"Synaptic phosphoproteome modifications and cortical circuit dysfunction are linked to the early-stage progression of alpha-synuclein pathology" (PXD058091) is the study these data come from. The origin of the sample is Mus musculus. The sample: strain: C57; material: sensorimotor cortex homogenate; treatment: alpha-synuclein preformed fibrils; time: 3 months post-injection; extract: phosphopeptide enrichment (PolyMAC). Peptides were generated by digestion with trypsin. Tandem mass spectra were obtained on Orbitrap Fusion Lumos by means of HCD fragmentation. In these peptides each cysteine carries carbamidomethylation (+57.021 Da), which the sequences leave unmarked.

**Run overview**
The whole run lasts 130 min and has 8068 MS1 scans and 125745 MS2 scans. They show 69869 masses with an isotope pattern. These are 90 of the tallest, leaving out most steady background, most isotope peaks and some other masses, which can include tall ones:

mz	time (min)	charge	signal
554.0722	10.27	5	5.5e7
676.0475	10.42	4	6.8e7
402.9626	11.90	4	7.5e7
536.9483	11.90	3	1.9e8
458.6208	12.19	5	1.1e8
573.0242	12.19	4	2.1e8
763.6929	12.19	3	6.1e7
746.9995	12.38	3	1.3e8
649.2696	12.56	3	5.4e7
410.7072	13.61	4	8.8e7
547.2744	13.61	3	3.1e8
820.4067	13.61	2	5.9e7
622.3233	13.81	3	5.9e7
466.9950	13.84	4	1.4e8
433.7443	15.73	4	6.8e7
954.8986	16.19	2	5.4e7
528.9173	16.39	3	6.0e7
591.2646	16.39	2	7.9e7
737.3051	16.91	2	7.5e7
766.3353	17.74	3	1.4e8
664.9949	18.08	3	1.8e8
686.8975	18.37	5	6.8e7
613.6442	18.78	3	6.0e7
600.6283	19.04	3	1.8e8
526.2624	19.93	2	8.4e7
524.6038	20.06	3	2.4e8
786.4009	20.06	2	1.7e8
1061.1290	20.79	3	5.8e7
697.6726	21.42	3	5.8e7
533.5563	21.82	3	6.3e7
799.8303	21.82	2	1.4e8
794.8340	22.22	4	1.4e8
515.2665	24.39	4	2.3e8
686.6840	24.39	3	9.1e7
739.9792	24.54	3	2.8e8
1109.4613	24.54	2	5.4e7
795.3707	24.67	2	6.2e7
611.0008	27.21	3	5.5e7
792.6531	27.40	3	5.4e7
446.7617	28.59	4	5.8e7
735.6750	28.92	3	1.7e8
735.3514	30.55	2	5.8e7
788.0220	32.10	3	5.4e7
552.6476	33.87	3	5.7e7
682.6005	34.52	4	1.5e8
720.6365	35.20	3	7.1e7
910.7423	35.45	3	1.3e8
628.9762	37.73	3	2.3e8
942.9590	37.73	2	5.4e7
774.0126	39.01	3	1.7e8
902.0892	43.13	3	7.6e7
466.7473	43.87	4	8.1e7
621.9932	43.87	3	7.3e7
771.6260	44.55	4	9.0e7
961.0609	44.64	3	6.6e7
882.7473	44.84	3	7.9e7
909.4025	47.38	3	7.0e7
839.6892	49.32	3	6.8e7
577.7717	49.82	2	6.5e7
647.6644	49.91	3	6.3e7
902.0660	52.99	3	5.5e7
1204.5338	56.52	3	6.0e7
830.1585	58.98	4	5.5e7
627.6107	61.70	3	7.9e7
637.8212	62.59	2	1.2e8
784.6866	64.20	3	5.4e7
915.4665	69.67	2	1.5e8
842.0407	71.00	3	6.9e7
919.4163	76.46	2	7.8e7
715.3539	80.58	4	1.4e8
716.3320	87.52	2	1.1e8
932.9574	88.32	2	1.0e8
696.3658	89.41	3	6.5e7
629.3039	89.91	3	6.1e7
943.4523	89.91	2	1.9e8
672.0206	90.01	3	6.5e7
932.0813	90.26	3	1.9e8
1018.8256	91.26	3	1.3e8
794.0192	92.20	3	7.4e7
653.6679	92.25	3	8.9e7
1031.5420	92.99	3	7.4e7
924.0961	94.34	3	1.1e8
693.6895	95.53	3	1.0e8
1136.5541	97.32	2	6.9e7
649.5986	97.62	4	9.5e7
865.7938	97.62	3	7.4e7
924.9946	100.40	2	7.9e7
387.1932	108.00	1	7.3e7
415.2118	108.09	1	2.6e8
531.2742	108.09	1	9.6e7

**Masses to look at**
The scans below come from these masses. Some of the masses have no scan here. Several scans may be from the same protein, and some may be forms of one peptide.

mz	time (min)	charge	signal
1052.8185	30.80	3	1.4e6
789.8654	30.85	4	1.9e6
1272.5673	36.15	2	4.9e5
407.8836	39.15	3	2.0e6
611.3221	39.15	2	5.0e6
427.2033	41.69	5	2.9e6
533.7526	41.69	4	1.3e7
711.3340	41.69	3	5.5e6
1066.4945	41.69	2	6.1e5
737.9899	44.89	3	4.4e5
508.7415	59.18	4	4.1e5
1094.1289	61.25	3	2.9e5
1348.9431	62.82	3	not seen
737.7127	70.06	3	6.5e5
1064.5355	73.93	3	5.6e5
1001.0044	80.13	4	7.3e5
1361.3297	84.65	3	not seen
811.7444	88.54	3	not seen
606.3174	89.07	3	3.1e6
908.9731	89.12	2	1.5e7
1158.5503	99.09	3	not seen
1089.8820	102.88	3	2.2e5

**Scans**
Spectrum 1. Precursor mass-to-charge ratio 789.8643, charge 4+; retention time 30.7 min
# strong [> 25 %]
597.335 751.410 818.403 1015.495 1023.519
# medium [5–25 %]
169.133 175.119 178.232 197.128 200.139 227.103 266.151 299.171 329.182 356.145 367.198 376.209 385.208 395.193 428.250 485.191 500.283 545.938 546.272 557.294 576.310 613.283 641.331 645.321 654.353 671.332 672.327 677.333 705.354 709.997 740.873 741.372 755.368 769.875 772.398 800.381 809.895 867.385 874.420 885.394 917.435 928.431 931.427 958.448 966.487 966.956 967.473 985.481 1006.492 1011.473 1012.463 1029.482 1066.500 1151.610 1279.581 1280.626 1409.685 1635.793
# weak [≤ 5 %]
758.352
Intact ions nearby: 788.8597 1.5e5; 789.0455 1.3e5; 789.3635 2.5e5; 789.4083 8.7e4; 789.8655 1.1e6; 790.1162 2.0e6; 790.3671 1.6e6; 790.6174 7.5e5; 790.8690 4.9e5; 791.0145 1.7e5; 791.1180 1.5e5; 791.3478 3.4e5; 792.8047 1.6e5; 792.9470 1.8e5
Shortlist:
1. AKEVENEQTPVS(ph)EPEEEKGSQPGPPVER | 99%
Interpreted peaks: internal PV-CO = 169.133, y1 = 175.119, internal PV = 197.128, b2 = 200.139, internal EP = 227.103, y5^2+ = 299.171, b3 = 329.182, internal EPE = 356.145, y7-H2O^2+ = 367.198, y7^2+ = 376.209, b4 = 428.250, y4 = 500.283, y15^3+ = 545.938, y15^3+ iso1 = 546.272, b5 = 557.294, y11^2+ = 576.310, y5 = 597.335, internal PEEEK = 613.283, y6 = 654.353, b6 = 671.332, y13^2+ = 705.354, y19^3+ = 709.997, y7 = 751.410, y14^2+ = 769.875, b7 = 800.381, y15-NH3^2+ = 809.895, y15^2+ = 818.403, y23^3+ = 867.385, y16-NH3^2+ = 874.420, y17-H3PO4^2+ = 917.435, b8 = 928.431, y9 = 966.487, y18-H3PO4^2+ = 966.956, y10-NH3 = 1006.492, b9-H2O = 1011.473, b9-NH3 = 1012.463, y19-H3PO4^2+ = 1015.495, y10 = 1023.519, b9 = 1029.482, y11 = 1151.610, y13 = 1409.685, y15 = 1635.793

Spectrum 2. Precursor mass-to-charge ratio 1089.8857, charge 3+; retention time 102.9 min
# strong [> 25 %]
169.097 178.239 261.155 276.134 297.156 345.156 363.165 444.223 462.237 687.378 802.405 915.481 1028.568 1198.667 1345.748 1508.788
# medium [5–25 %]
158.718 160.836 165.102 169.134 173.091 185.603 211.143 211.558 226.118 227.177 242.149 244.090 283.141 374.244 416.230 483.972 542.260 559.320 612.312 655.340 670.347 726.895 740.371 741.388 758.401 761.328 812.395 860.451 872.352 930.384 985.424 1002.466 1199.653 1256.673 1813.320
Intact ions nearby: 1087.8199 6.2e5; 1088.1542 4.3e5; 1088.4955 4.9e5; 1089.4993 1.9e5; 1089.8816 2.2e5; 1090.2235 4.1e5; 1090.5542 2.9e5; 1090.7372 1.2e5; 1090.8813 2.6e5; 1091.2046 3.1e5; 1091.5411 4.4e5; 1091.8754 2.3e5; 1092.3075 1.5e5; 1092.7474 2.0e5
Shortlist:
1. FQSVPAQPGQTS(ph)PLLQYFGILLDQGQLNK | 75%
2. FQSVPAQPGQT(ph)SPLLQYFGILLDQGQLNK | 10%
The peaks do not settle the modification site.
Interpreted peaks, taking the likeliest candidate: internal PA = 169.097, internal PL = 211.143, internal QP = 226.118, internal LL = 227.177, internal LQ = 242.149, internal DQ = 244.090, y2 = 261.155, b2 = 276.134, internal QPG = 283.141, internal PAQ = 297.156, b3-H2O = 345.156, b3 = 363.165, y3 = 374.244, b4-H2O = 444.223, b4 = 462.237, b5-NH3 = 542.260, y5 = 559.320, b6-H2O = 612.312, y6-NH3 = 670.347, y6 = 687.378, b7-H2O = 740.371, y7 = 802.405, y8 = 915.481, y9 = 1028.568, y11 = 1198.667, y12 = 1345.748

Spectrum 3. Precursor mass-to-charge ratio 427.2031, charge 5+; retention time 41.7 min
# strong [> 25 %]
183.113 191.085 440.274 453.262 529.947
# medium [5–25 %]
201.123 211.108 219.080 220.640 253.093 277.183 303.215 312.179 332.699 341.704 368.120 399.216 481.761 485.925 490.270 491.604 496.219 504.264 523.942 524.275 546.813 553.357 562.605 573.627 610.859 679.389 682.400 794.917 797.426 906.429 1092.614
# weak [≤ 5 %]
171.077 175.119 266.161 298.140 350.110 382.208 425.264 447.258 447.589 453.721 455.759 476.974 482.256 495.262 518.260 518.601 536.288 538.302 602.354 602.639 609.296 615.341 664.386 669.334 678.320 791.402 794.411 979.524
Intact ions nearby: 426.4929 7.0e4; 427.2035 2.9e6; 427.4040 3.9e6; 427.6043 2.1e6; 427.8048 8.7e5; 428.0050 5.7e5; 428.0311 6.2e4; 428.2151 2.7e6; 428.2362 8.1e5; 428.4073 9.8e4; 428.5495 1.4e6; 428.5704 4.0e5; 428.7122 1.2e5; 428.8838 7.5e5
Shortlist:
1. EVSMDDHKLS(ph)LDELHRK | 99%
Interpreted peaks: a2 = 201.123, b2-H2O = 211.108, y3^2+ = 220.640, y4^2+ = 277.183, b3-H2O = 298.140, y2 = 303.215, y5-H2O^2+ = 332.699, y5^2+ = 341.704, internal DDH = 368.120, y6^2+ = 399.216, y3 = 440.274, y7^2+ = 455.759, y11^3+ = 485.925, y8-H3PO4^2+ = 490.270, internal DDHK = 496.219, y9-H3PO4^2+ = 546.813, y4 = 553.357, y13^3+ = 562.605, y10-H3PO4^2+ = 610.859, y5-H2O = 664.386, y11-H3PO4^2+ = 679.389, y5 = 682.400, y13-H3PO4^2+ = 794.411, y13-H3PO4^2+ iso1 = 794.917, y6 = 797.426, y8-H3PO4 = 979.524, y9-H3PO4 = 1092.614

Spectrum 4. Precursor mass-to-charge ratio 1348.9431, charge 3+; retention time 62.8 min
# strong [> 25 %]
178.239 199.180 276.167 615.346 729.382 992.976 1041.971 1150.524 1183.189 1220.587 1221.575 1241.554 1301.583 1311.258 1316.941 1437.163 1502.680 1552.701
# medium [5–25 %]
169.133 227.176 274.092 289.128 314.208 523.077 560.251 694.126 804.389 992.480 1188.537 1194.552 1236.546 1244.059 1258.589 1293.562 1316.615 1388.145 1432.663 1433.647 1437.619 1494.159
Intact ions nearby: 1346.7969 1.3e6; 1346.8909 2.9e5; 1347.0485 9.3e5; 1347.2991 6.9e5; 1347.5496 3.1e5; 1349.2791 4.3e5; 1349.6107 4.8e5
Shortlist:
1. IISANGCKVDNSSLTGESEPQTRS(ph)PDFTNENPLETR with an M+1 precursor | 65%
2. IISANGCKVDNSSLTGESEPQT(ph)RSPDFTNENPLETR with an M+1 precursor | 10%
3. IISANGCKVDNS(ph)SLTGESEPQTRSPDFTN(deam)ENPLETR | 5%
Interpreted peaks, taking the likeliest candidate: a2 = 199.180, b2 = 227.176, y2 = 276.167, b3 = 314.208, y5 = 615.346, y6 = 729.382, y17-H3PO4^2+ = 992.480, y17-H3PO4^2+ iso1 = 992.976, y10 = 1220.587, y22-H3PO4^2+ = 1244.059, y12 = 1432.663, b27-H3PO4^2+ = 1437.163

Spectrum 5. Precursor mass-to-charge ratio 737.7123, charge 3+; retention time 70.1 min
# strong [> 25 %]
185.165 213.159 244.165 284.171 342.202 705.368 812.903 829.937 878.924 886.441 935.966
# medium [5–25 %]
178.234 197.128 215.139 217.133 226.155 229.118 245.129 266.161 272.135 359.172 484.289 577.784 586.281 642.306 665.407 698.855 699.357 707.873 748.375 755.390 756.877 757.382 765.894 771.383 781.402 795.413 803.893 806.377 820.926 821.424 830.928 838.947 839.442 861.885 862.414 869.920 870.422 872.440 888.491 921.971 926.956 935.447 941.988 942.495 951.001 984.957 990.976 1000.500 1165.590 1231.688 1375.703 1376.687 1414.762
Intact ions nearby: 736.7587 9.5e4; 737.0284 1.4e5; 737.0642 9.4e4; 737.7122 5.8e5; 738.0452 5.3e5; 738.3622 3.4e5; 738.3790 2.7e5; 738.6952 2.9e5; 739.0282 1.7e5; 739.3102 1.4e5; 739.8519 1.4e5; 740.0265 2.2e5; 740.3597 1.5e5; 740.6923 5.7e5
Shortlist:
1. IVEIPFNS(ph)TNKYQLSIHK | 80%
2. IVEIPFNST(ph)NKYQLSIHK | 15%
The peaks do not settle the modification site.
Interpreted peaks, taking the likeliest candidate: a2 = 185.165, b2 = 213.159, internal PF-CO = 217.133, internal VE = 229.118, internal PF = 245.129, y2-H2O = 266.161, y2 = 284.171, b3 = 342.202, internal PFN = 359.172, y4 = 484.289, y12-H3PO4^2+ = 707.873, y12^2+ = 756.877, y12^2+ iso1 = 757.382, y13-H3PO4^2+ = 781.402, y14-H3PO4^2+ = 829.937, y14-H2O^2+ = 869.920, y14-NH3^2+ = 870.422, y14^2+ = 878.924, y7 = 888.491, y15-NH3^2+ = 926.956, y16-H3PO4^2+ = 951.001, y16-H2O^2+ = 990.976, y10 = 1231.688, y12-H3PO4 = 1414.762

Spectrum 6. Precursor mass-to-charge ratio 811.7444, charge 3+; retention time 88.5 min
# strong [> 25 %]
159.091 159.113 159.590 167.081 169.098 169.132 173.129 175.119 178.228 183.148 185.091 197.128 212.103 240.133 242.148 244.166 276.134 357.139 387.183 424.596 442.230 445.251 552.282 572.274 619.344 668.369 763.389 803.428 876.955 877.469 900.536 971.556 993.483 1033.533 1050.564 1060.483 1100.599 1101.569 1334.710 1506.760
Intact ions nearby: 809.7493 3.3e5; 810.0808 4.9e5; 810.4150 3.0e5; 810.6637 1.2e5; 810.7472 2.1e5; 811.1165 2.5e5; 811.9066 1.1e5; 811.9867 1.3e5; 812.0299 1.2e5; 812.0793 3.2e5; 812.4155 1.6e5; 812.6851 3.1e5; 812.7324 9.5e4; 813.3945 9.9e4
Shortlist:
1. IS(ph)GETIFVTAPHEATAGIIGVNR | 75%
2. ISGET(ph)IFVTAPHEATAGIIGVNR | 10%
The peaks do not settle the modification site.
Interpreted peaks, taking the likeliest candidate: y1 = 175.119, b3-H3PO4 = 240.133, internal AGI = 242.148, y4 = 445.251, y12^2+ = 619.344, y16^2+ = 803.428, y9 = 900.536, y10 = 971.556, y11 = 1100.599, y13 = 1334.710

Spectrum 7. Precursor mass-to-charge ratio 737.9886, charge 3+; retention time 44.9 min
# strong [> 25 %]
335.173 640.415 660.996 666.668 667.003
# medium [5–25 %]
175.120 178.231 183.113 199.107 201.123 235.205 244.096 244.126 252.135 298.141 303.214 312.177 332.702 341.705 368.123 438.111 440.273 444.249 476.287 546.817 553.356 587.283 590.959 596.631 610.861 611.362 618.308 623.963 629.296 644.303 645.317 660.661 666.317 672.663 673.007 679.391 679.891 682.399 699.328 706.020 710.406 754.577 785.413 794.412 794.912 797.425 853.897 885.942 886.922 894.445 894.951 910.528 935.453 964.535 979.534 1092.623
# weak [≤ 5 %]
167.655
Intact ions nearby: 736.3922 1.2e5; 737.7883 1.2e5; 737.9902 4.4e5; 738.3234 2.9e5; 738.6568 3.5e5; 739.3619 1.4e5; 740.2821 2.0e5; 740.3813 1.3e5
Against scan 3, the neutral mass is about 79.96 Da heavier. The peaks in common include that scan's y2, y3, y4, y5, y5^2+ and y6.
Shortlist:
1. EVS(ph)MDDHKLS(ph)LDELHRK | 99%
Interpreted peaks: a2 = 201.123, b3-H3PO4 = 298.141, y2 = 303.214, y5-H2O^2+ = 332.702, y5^2+ = 341.705, a3 = 368.123, y3 = 440.273, y9-H3PO4^2+ = 546.817, y4 = 553.356, y9-NH3^2+ = 587.283, y10-H3PO4^2+ = 610.861, y10-H3PO4^2+ iso1 = 611.362, y11-H3PO4^2+ = 679.391, y11-H3PO4^2+ iso1 = 679.891, y5 = 682.399, y13-H3PO4^2+ = 794.412, y13-H3PO4^2+ iso1 = 794.912, y6 = 797.425, y8-H3PO4 = 979.534, y9-H3PO4 = 1092.623

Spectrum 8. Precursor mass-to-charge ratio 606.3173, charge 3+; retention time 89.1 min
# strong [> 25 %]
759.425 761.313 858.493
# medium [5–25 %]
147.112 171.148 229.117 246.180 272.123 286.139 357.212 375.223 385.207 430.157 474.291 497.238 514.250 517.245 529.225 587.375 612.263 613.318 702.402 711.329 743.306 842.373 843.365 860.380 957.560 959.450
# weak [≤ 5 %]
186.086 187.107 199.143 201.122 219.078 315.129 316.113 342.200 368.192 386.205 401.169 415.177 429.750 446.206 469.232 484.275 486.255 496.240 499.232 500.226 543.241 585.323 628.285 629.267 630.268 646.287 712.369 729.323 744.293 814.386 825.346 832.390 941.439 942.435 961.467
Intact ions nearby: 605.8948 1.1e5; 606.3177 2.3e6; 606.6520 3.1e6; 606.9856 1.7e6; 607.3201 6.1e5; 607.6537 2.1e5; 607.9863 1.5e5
Shortlist:
1. MSINAEDVVVGDLVEVK | 99%
Interpreted peaks: y1 = 147.112, internal VV-CO = 171.148, internal NA = 186.086, internal VV = 199.143, internal SI = 201.122, b2 = 219.078, internal DL = 229.117, y2 = 246.180, internal VGD = 272.123, internal GDL = 286.139, internal NAE = 315.129, internal AED = 316.113, internal LVE = 342.200, y3-H2O = 357.212, y3 = 375.223, internal VGDL = 385.207, internal SINA = 386.205, y8^2+ = 429.750, internal NAED = 430.157, b4 = 446.206, y4 = 474.291, b5-H2O = 499.232, b5 = 517.245, y5 = 587.375, b6 = 646.287, y6 = 702.402, b7-H2O = 743.306, b7-NH3 = 744.293, y7 = 759.425, b7 = 761.313, a8 = 832.390, b8-H2O = 842.373, y8 = 858.493, b8 = 860.380, b9-H2O = 941.439, b9-H2O iso1 = 942.435, y9 = 957.560, b9 = 959.450

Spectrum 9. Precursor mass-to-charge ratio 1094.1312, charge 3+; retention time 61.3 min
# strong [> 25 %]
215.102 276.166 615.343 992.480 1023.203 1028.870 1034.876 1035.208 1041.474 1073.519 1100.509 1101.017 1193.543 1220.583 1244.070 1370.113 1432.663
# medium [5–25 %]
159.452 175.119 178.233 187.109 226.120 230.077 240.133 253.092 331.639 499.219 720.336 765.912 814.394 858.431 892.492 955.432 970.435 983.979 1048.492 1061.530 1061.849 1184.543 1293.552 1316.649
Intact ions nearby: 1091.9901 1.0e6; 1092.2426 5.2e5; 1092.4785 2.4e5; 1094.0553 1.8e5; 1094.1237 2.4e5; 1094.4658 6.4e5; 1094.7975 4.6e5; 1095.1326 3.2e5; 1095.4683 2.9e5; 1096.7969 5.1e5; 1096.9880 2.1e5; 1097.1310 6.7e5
Shortlist:
1. VDNS(ph)SLTGESEPQTRS(ph)PDFTNENPLETR | 45%
2. VDNSS(ph)LTGESEPQTRS(ph)PDFTNENPLETR | 35%
The peaks do not settle the modification site.
Interpreted peaks, taking the likeliest candidate: y1 = 175.119, a2 = 187.109, b2 = 215.102, internal PQ = 226.120, internal DN = 230.077, y2 = 276.166, y5 = 615.343, y7 = 858.431, y17-H3PO4^2+ = 992.480, y17^2+ = 1041.474, y9 = 1073.519, y19-H3PO4^2+ = 1100.509, y19-H3PO4^2+ iso1 = 1101.017, y21-H3PO4^2+ = 1193.543, y10 = 1220.583, y22-H3PO4^2+ = 1244.070, y12 = 1432.663

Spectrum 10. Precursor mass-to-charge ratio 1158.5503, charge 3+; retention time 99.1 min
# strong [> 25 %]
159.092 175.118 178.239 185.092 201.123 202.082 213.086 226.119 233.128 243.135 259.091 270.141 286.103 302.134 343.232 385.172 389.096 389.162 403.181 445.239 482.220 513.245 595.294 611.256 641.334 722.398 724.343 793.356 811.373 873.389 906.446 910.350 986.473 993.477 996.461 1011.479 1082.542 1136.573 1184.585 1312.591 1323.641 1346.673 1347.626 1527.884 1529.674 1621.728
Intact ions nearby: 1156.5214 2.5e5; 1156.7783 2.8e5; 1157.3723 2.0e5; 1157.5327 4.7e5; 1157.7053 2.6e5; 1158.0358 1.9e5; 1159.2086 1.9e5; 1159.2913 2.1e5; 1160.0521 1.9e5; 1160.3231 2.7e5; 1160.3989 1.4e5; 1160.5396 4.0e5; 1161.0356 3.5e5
Shortlist:
1. ASWHELSISVSDVSLSDEGQYTCSLFTMPVK | 90%
Interpreted peaks: W immonium = 159.092, internal VSD = 302.134, y3 = 343.232, internal SLSD = 403.181, b4 = 482.220, b5 = 611.256, y6 = 722.398, b6 = 724.343, b7-H2O = 793.356, b7 = 811.373, b8-H2O = 906.446, b9-H2O = 993.477, b9 = 1011.479, y9 = 1082.542, b12 = 1312.591, y24-NH3^2+ = 1323.641, y11 = 1346.673

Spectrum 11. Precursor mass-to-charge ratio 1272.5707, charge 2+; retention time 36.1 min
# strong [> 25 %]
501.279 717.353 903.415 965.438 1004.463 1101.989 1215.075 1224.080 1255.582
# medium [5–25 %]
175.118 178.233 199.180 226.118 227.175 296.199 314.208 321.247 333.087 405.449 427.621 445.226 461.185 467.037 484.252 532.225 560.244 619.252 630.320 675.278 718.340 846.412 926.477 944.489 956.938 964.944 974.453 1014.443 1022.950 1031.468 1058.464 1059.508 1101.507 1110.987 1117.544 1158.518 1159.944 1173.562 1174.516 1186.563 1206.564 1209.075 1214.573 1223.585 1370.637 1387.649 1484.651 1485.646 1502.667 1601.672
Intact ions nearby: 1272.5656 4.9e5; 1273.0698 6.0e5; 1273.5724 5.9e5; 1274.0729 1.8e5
Shortlist:
1. IISAN(deam)GCKVDNS(ph)SLTGESEPQTR | 90%
Interpreted peaks: y1 = 175.118, a2 = 199.180, internal PQ = 226.118, b2 = 227.175, b3-H2O = 296.199, b3 = 314.208, internal N(deam)GC = 333.087, internal GCKV = 445.226, y4-NH3 = 484.252, y4 = 501.279, y5 = 630.320, y6 = 717.353, y8 = 903.415, b9-H2O = 926.477, b9 = 944.489, y9 = 1004.463, y18^2+ = 1022.950, y19-H3PO4^2+ = 1031.468, b10 = 1059.508, y10 = 1117.544, b11 = 1173.562, y11-H2O = 1186.563, p-H3PO4^2+ = 1223.585, y13-H3PO4 = 1387.649, y13 = 1485.646, y14-H3PO4 = 1502.667

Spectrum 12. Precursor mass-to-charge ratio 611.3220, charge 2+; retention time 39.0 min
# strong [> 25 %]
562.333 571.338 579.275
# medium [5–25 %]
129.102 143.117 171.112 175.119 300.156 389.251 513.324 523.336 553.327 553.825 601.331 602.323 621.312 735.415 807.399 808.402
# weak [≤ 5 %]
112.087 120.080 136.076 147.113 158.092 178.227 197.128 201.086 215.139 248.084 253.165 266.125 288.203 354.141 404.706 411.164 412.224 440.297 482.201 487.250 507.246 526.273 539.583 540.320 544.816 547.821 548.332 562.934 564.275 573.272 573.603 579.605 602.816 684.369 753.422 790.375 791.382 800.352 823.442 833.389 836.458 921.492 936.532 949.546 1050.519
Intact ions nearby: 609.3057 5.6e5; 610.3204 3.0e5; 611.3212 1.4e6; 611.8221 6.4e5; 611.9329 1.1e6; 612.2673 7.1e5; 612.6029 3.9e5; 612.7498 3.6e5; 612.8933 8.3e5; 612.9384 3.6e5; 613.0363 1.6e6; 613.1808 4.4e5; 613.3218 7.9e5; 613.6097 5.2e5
Shortlist:
1. GILRT(ph)PDTIR | 99%
Interpreted peaks: R-NH3 immonium = 112.087, a2 = 143.117, y1-NH3 = 158.092, b2 = 171.112, y1 = 175.119, internal TI-H2O = 197.128, internal TI = 215.139, y2 = 288.203, y3 = 389.251, b4 = 440.297, y4-NH3 = 487.250, b5-H3PO4 = 523.336, y8^2+ = 526.273, p-H3PO4^2+ = 562.333, y5 = 601.331, p-H2O^2+ = 602.323, p-NH3^2+ = 602.816, b5 = 621.312, y6-H3PO4 = 684.369, b7-H3PO4 = 735.415, b7 = 833.389, b8-H3PO4 = 836.458, b9-H3PO4 = 949.546

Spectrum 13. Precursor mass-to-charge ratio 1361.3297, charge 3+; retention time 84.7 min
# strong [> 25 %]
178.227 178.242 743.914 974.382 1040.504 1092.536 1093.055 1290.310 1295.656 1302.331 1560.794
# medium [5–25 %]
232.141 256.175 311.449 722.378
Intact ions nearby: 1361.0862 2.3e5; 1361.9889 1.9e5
Shortlist:
1. RVS(ph)RSLDGAPIGVVDQS(ph)PPGEGSVPGPGVISYTTIQDGR with an M+1 precursor | 15%
2. RVSRS(ph)LDGAPIGVVDQS(ph)PPGEGSVPGPGVISYTTIQDGR with an M+1 precursor | 15%
3. RVS(ph)RS(ph)LDGAPIGVVDQSPPGEGSVPGPGVISYTTIQDGR with an M+1 precursor | 15%
4. RVSRSLDGAPIGVVDQS(ph)PPGEGS(ph)VPGPGVISYTTIQDGR with an M+1 precursor | 10%
The peaks do not settle the modification site.
Interpreted peaks, taking the likeliest candidate: y2 = 232.141, b2 = 256.175, y9 = 1040.504, y22^2+ = 1092.536, y15 = 1560.794

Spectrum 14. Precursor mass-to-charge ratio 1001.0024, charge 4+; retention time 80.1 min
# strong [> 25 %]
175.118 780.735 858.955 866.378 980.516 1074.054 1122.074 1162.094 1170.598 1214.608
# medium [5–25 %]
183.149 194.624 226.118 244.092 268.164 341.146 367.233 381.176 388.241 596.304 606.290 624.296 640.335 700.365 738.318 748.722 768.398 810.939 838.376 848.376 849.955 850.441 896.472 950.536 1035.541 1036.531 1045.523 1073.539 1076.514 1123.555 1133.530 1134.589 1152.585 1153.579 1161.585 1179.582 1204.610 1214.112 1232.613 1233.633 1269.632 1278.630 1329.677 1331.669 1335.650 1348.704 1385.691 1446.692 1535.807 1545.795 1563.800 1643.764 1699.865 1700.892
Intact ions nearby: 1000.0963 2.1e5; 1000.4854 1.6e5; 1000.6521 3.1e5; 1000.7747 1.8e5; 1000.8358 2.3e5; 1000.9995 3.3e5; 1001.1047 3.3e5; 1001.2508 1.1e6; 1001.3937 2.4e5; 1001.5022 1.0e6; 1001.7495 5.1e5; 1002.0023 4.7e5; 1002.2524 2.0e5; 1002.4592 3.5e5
Shortlist:
1. VSRS(ph)LDGAPIGVVDQSPPGEGSVPGPGVISYTTIQDGRR | 45%
2. VS(ph)RSLDGAPIGVVDQSPPGEGSVPGPGVISYTTIQDGRR | 45%
The peaks do not settle the modification site.
Interpreted peaks, taking the likeliest candidate: y1 = 175.118, y3^2+ = 194.624, internal GAP = 226.118, internal DQ = 244.092, internal PIG = 268.164, internal DGAP = 341.146, internal PIGV = 367.233, internal PPGE = 381.176, y3 = 388.241, b6-H3PO4 = 640.335, b6 = 738.318, b8-H3PO4 = 768.398, y23^3+ = 780.735, a8 = 838.376, b8-H2O = 848.376, y16-H2O^2+ = 849.955, y16-NH3^2+ = 850.441, y16^2+ = 858.955, b8 = 866.378, y19^2+ = 980.516, y20-NH3^2+ = 1036.531, y21^2+ = 1073.539, b10 = 1076.514, y22^2+ = 1122.074, b11 = 1133.530, y23-H2O^2+ = 1161.585, y23-NH3^2+ = 1162.094, y23^2+ = 1170.598, y10-NH3 = 1179.582, a12 = 1204.610, y24^2+ = 1214.112, y24^2+ iso1 = 1214.608, b12 = 1232.613, y25-NH3^2+ = 1269.632, b13 = 1331.669, y26^2+ = 1335.650, b14-H3PO4 = 1348.704, b14 = 1446.692, y14-NH3 = 1545.795, b16-H3PO4 = 1563.800, b16-H2O = 1643.764, y16-NH3 = 1699.865

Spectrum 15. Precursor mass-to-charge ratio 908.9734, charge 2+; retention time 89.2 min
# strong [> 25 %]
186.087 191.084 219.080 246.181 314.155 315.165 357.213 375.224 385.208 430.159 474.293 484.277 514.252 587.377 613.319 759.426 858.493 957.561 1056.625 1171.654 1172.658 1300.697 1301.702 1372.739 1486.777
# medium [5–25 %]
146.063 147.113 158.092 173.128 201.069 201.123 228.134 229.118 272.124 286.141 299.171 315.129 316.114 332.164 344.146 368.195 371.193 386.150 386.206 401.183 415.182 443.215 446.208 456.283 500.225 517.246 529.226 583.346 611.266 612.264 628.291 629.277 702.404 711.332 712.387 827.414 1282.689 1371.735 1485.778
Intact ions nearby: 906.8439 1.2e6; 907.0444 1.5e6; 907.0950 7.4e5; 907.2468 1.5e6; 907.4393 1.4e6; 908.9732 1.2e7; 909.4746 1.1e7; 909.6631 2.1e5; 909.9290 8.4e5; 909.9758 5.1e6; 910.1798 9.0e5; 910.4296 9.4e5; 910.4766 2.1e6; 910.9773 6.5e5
The same neutral mass as scan 8, in a different charge state and at about the same time. Recurring here: scan 8's y2, y3, y4, y5, y6, y7, y8 and y9.
Shortlist:
1. MSINAEDVVVGDLVEVK | 99%
Interpreted peaks: y1 = 147.113, internal NA-CO = 158.092, internal SI-CO = 173.128, internal NA = 186.087, a2 = 191.084, b2-H2O = 201.069, internal SI = 201.123, b2 = 219.080, internal IN = 228.134, internal DL = 229.118, y2 = 246.181, internal VGD = 272.124, internal GDL = 286.141, internal INA = 299.171, b3-H2O = 314.155, internal NAE = 315.129, internal SIN = 315.165, internal AED = 316.114, b3 = 332.164, internal EDV = 344.146, y3-H2O = 357.213, internal VVGD = 371.193, y3 = 375.224, internal VGDL = 385.208, internal SINA = 386.206, internal AEDV = 415.182, internal NAED = 430.159, internal EDVV = 443.215, b4 = 446.208, y4-H2O = 456.283, y4 = 474.293, b5 = 517.246, y5 = 587.377, y6 = 702.404, y7 = 759.426, y8 = 858.493, y9 = 957.561, y10 = 1056.625, y11 = 1171.654, y11 iso1 = 1172.658, y12-H2O = 1282.689, y12 = 1300.697, y12 iso1 = 1301.702, y13 = 1371.735, y13 iso1 = 1372.739, y14 = 1485.778, y14 iso1 = 1486.777

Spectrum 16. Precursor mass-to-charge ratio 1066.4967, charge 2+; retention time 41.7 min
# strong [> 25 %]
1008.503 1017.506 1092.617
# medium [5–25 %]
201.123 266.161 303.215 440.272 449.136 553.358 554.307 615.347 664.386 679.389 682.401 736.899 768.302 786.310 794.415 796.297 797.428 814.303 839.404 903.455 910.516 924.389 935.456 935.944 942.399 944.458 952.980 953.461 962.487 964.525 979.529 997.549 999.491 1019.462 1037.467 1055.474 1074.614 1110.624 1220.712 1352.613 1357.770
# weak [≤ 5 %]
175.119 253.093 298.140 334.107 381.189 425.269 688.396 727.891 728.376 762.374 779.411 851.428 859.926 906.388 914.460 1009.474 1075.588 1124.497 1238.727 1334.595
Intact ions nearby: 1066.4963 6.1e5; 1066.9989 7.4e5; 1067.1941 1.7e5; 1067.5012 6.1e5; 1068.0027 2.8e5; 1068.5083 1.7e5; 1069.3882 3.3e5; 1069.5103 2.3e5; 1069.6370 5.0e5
The same neutral mass as scan 3, at another charge and at about the same time. Shared peaks include scan 3's y2, y3, y4, y5 and y6.
Shortlist:
1. EVSMDDHKLS(ph)LDELHRK | 99%
Interpreted peaks: a2 = 201.123, internal DH = 253.093, internal HK = 266.161, b3-H2O = 298.140, y2 = 303.215, internal SMD = 334.107, internal DHK = 381.189, y3 = 440.272, internal SMDD = 449.136, y4 = 553.358, y5-H2O = 664.386, y11-H3PO4^2+ = 679.389, y5 = 682.401, y11^2+ = 728.376, y12-H3PO4^2+ = 736.899, y6-H2O = 779.411, a7 = 786.310, y13-H3PO4^2+ = 794.415, b7-H2O = 796.297, y6 = 797.428, b7 = 814.303, y14-H3PO4^2+ = 859.926, y15-H3PO4^2+ = 903.455, b15-H2O^2+ = 906.388, y7 = 910.516, b8-H2O = 924.389, b8 = 942.399, b16-H3PO4^2+ = 944.458, y16-H3PO4^2+ = 952.980, y8-H3PO4 = 979.529, p-H3PO4^2+ = 1017.506, b9-H2O = 1037.467, b9 = 1055.474, y9-H3PO4 = 1092.617, b10-H3PO4 = 1124.497, y10-H3PO4 = 1220.712, b12-H3PO4 = 1352.613, y11-H3PO4 = 1357.770

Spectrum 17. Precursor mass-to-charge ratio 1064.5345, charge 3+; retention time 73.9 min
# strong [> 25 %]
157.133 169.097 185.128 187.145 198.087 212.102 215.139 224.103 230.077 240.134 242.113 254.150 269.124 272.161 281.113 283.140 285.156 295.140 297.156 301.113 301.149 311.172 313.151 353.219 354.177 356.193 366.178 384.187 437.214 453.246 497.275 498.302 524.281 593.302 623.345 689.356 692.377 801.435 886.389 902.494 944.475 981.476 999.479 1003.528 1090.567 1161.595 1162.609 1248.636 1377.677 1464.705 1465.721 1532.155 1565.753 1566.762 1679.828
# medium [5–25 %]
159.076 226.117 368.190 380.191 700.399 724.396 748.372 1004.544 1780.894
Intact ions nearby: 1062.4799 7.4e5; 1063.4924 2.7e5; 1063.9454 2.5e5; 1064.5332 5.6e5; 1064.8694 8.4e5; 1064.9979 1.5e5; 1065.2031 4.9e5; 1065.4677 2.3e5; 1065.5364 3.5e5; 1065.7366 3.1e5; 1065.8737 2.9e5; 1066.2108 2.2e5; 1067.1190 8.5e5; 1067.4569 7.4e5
Shortlist:
1. IDGGAGGDSGVLLTAQTITSESASTTTTTHITK | 90%
Interpreted peaks: internal DGG = 230.077, internal TAQ-H2O = 283.140, internal DGGA = 301.113, internal TAQ = 301.149, internal TTHI = 453.246, y4 = 498.302, y13^2+ = 689.356, y6 = 700.399, y7 = 801.435, b11 = 886.389, y8 = 902.494, b12-H2O = 981.476, b12 = 999.479, y9 = 1003.528, y10 = 1090.567, y11 = 1161.595, y12 = 1248.636, y13 = 1377.677, y14 = 1464.705, y14 iso1 = 1465.721, y15 = 1565.753, y15 iso1 = 1566.762

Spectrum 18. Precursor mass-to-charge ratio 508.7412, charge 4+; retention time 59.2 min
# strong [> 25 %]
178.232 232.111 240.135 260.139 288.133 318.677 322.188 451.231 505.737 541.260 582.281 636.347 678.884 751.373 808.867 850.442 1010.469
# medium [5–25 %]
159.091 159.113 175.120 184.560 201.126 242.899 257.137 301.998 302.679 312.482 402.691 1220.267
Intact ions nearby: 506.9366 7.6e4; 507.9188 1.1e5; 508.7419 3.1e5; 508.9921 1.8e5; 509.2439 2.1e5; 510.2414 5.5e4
Shortlist:
1. TWKEVCFACVDGKEFR | 99%
Interpreted peaks: W immonium = 159.091, y1 = 175.120, a2 = 260.139, b2 = 288.133, y5^2+ = 318.677, y2 = 322.188, b6^2+ = 402.691, y3 = 451.231, y8^2+ = 505.737, y9^2+ = 541.260, y14^3+ = 582.281, y5 = 636.347, y6 = 751.373, y13^2+ = 808.867, y7 = 850.442, y8 = 1010.469

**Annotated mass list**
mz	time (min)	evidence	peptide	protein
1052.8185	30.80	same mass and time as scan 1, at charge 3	AKEVENEQTPVS(ph)EPEEEKGSQPGPPVER	Epb41l2
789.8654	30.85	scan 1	AKEVENEQTPVS(ph)EPEEEKGSQPGPPVER	Epb41l2
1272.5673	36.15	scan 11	IISAN(deam)GCKVDNS(ph)SLTGESEPQTR	Atp1a1
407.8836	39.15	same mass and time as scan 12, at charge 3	GILRT(ph)PDTIR	Cltc
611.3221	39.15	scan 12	GILRT(ph)PDTIR	Cltc
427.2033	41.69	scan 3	EVSMDDHKLS(ph)LDELHRK	Atp1a1
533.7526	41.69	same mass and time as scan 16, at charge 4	EVSMDDHKLS(ph)LDELHRK	Atp1a1
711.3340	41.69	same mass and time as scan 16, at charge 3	EVSMDDHKLS(ph)LDELHRK	Atp1a1
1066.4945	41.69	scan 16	EVSMDDHKLS(ph)LDELHRK	Atp1a1
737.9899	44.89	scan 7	EVS(ph)MDDHKLS(ph)LDELHRK	Atp1a1
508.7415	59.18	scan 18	TWKEVCFACVDGKEFR	Cltc
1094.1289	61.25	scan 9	VDNS(ph)SLTGESEPQTRS(ph)PDFTNENPLETR (only a guess)	Atp1a1, if the peptide is right
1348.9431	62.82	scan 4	IISANGCKVDNSSLTGESEPQTRS(ph)PDFTNENPLETR with an M+1 precursor (uncertain)	Atp1a1, if the peptide is right
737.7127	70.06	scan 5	IVEIPFNS(ph)TNKYQLSIHK (site uncertain)	Atp1a1
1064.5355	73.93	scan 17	IDGGAGGDSGVLLTAQTITSESASTTTTTHITK	Epb41l2
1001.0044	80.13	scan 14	VSRS(ph)LDGAPIGVVDQSPPGEGSVPGPGVISYTTIQDGRR (site uncertain)	Epb41l2
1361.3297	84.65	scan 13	RVS(ph)RSLDGAPIGVVDQS(ph)PPGEGSVPGPGVISYTTIQDGR with an M+1 precursor (only a guess)	Epb41l2, if the peptide is right
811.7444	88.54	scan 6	IS(ph)GETIFVTAPHEATAGIIGVNR (site uncertain)	Cltc
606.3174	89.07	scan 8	MSINAEDVVVGDLVEVK	Atp1a1
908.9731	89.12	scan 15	MSINAEDVVVGDLVEVK	Atp1a1
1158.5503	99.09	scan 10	ASWHELSISVSDVSLSDEGQYTCSLFTMPVK	Cadm2
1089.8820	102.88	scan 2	FQSVPAQPGQTS(ph)PLLQYFGILLDQGQLNK (site uncertain)	Cltc

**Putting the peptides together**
- Scans 1, 14 and 17: 3 peptides of Band 4.1-like protein 2 (Epb41l2, O70318). These scans cover residues 27-54, 540-578 and 894-926 of its 988 residues. Scan 13 may belong here too.
- Scans 2, 6, 12 and 18: 4 peptides of Clathrin heavy chain 1 (Cltc, Q68FD5). These scans cover residues 298-320, 390-399, 401-429 and 1252-1267 of its 1675 residues.
- Scans 3, 5, 7, 8, 11, 15 and 16: 4 peptides of Sodium/potassium-transporting ATPase subunit alpha-1 (Atp1a1, Q8VDN2). These scans cover residues 38-54, 178-194, 205-227 and 477-494 of its 1023 residues. Scans 4 and 9 may belong here too.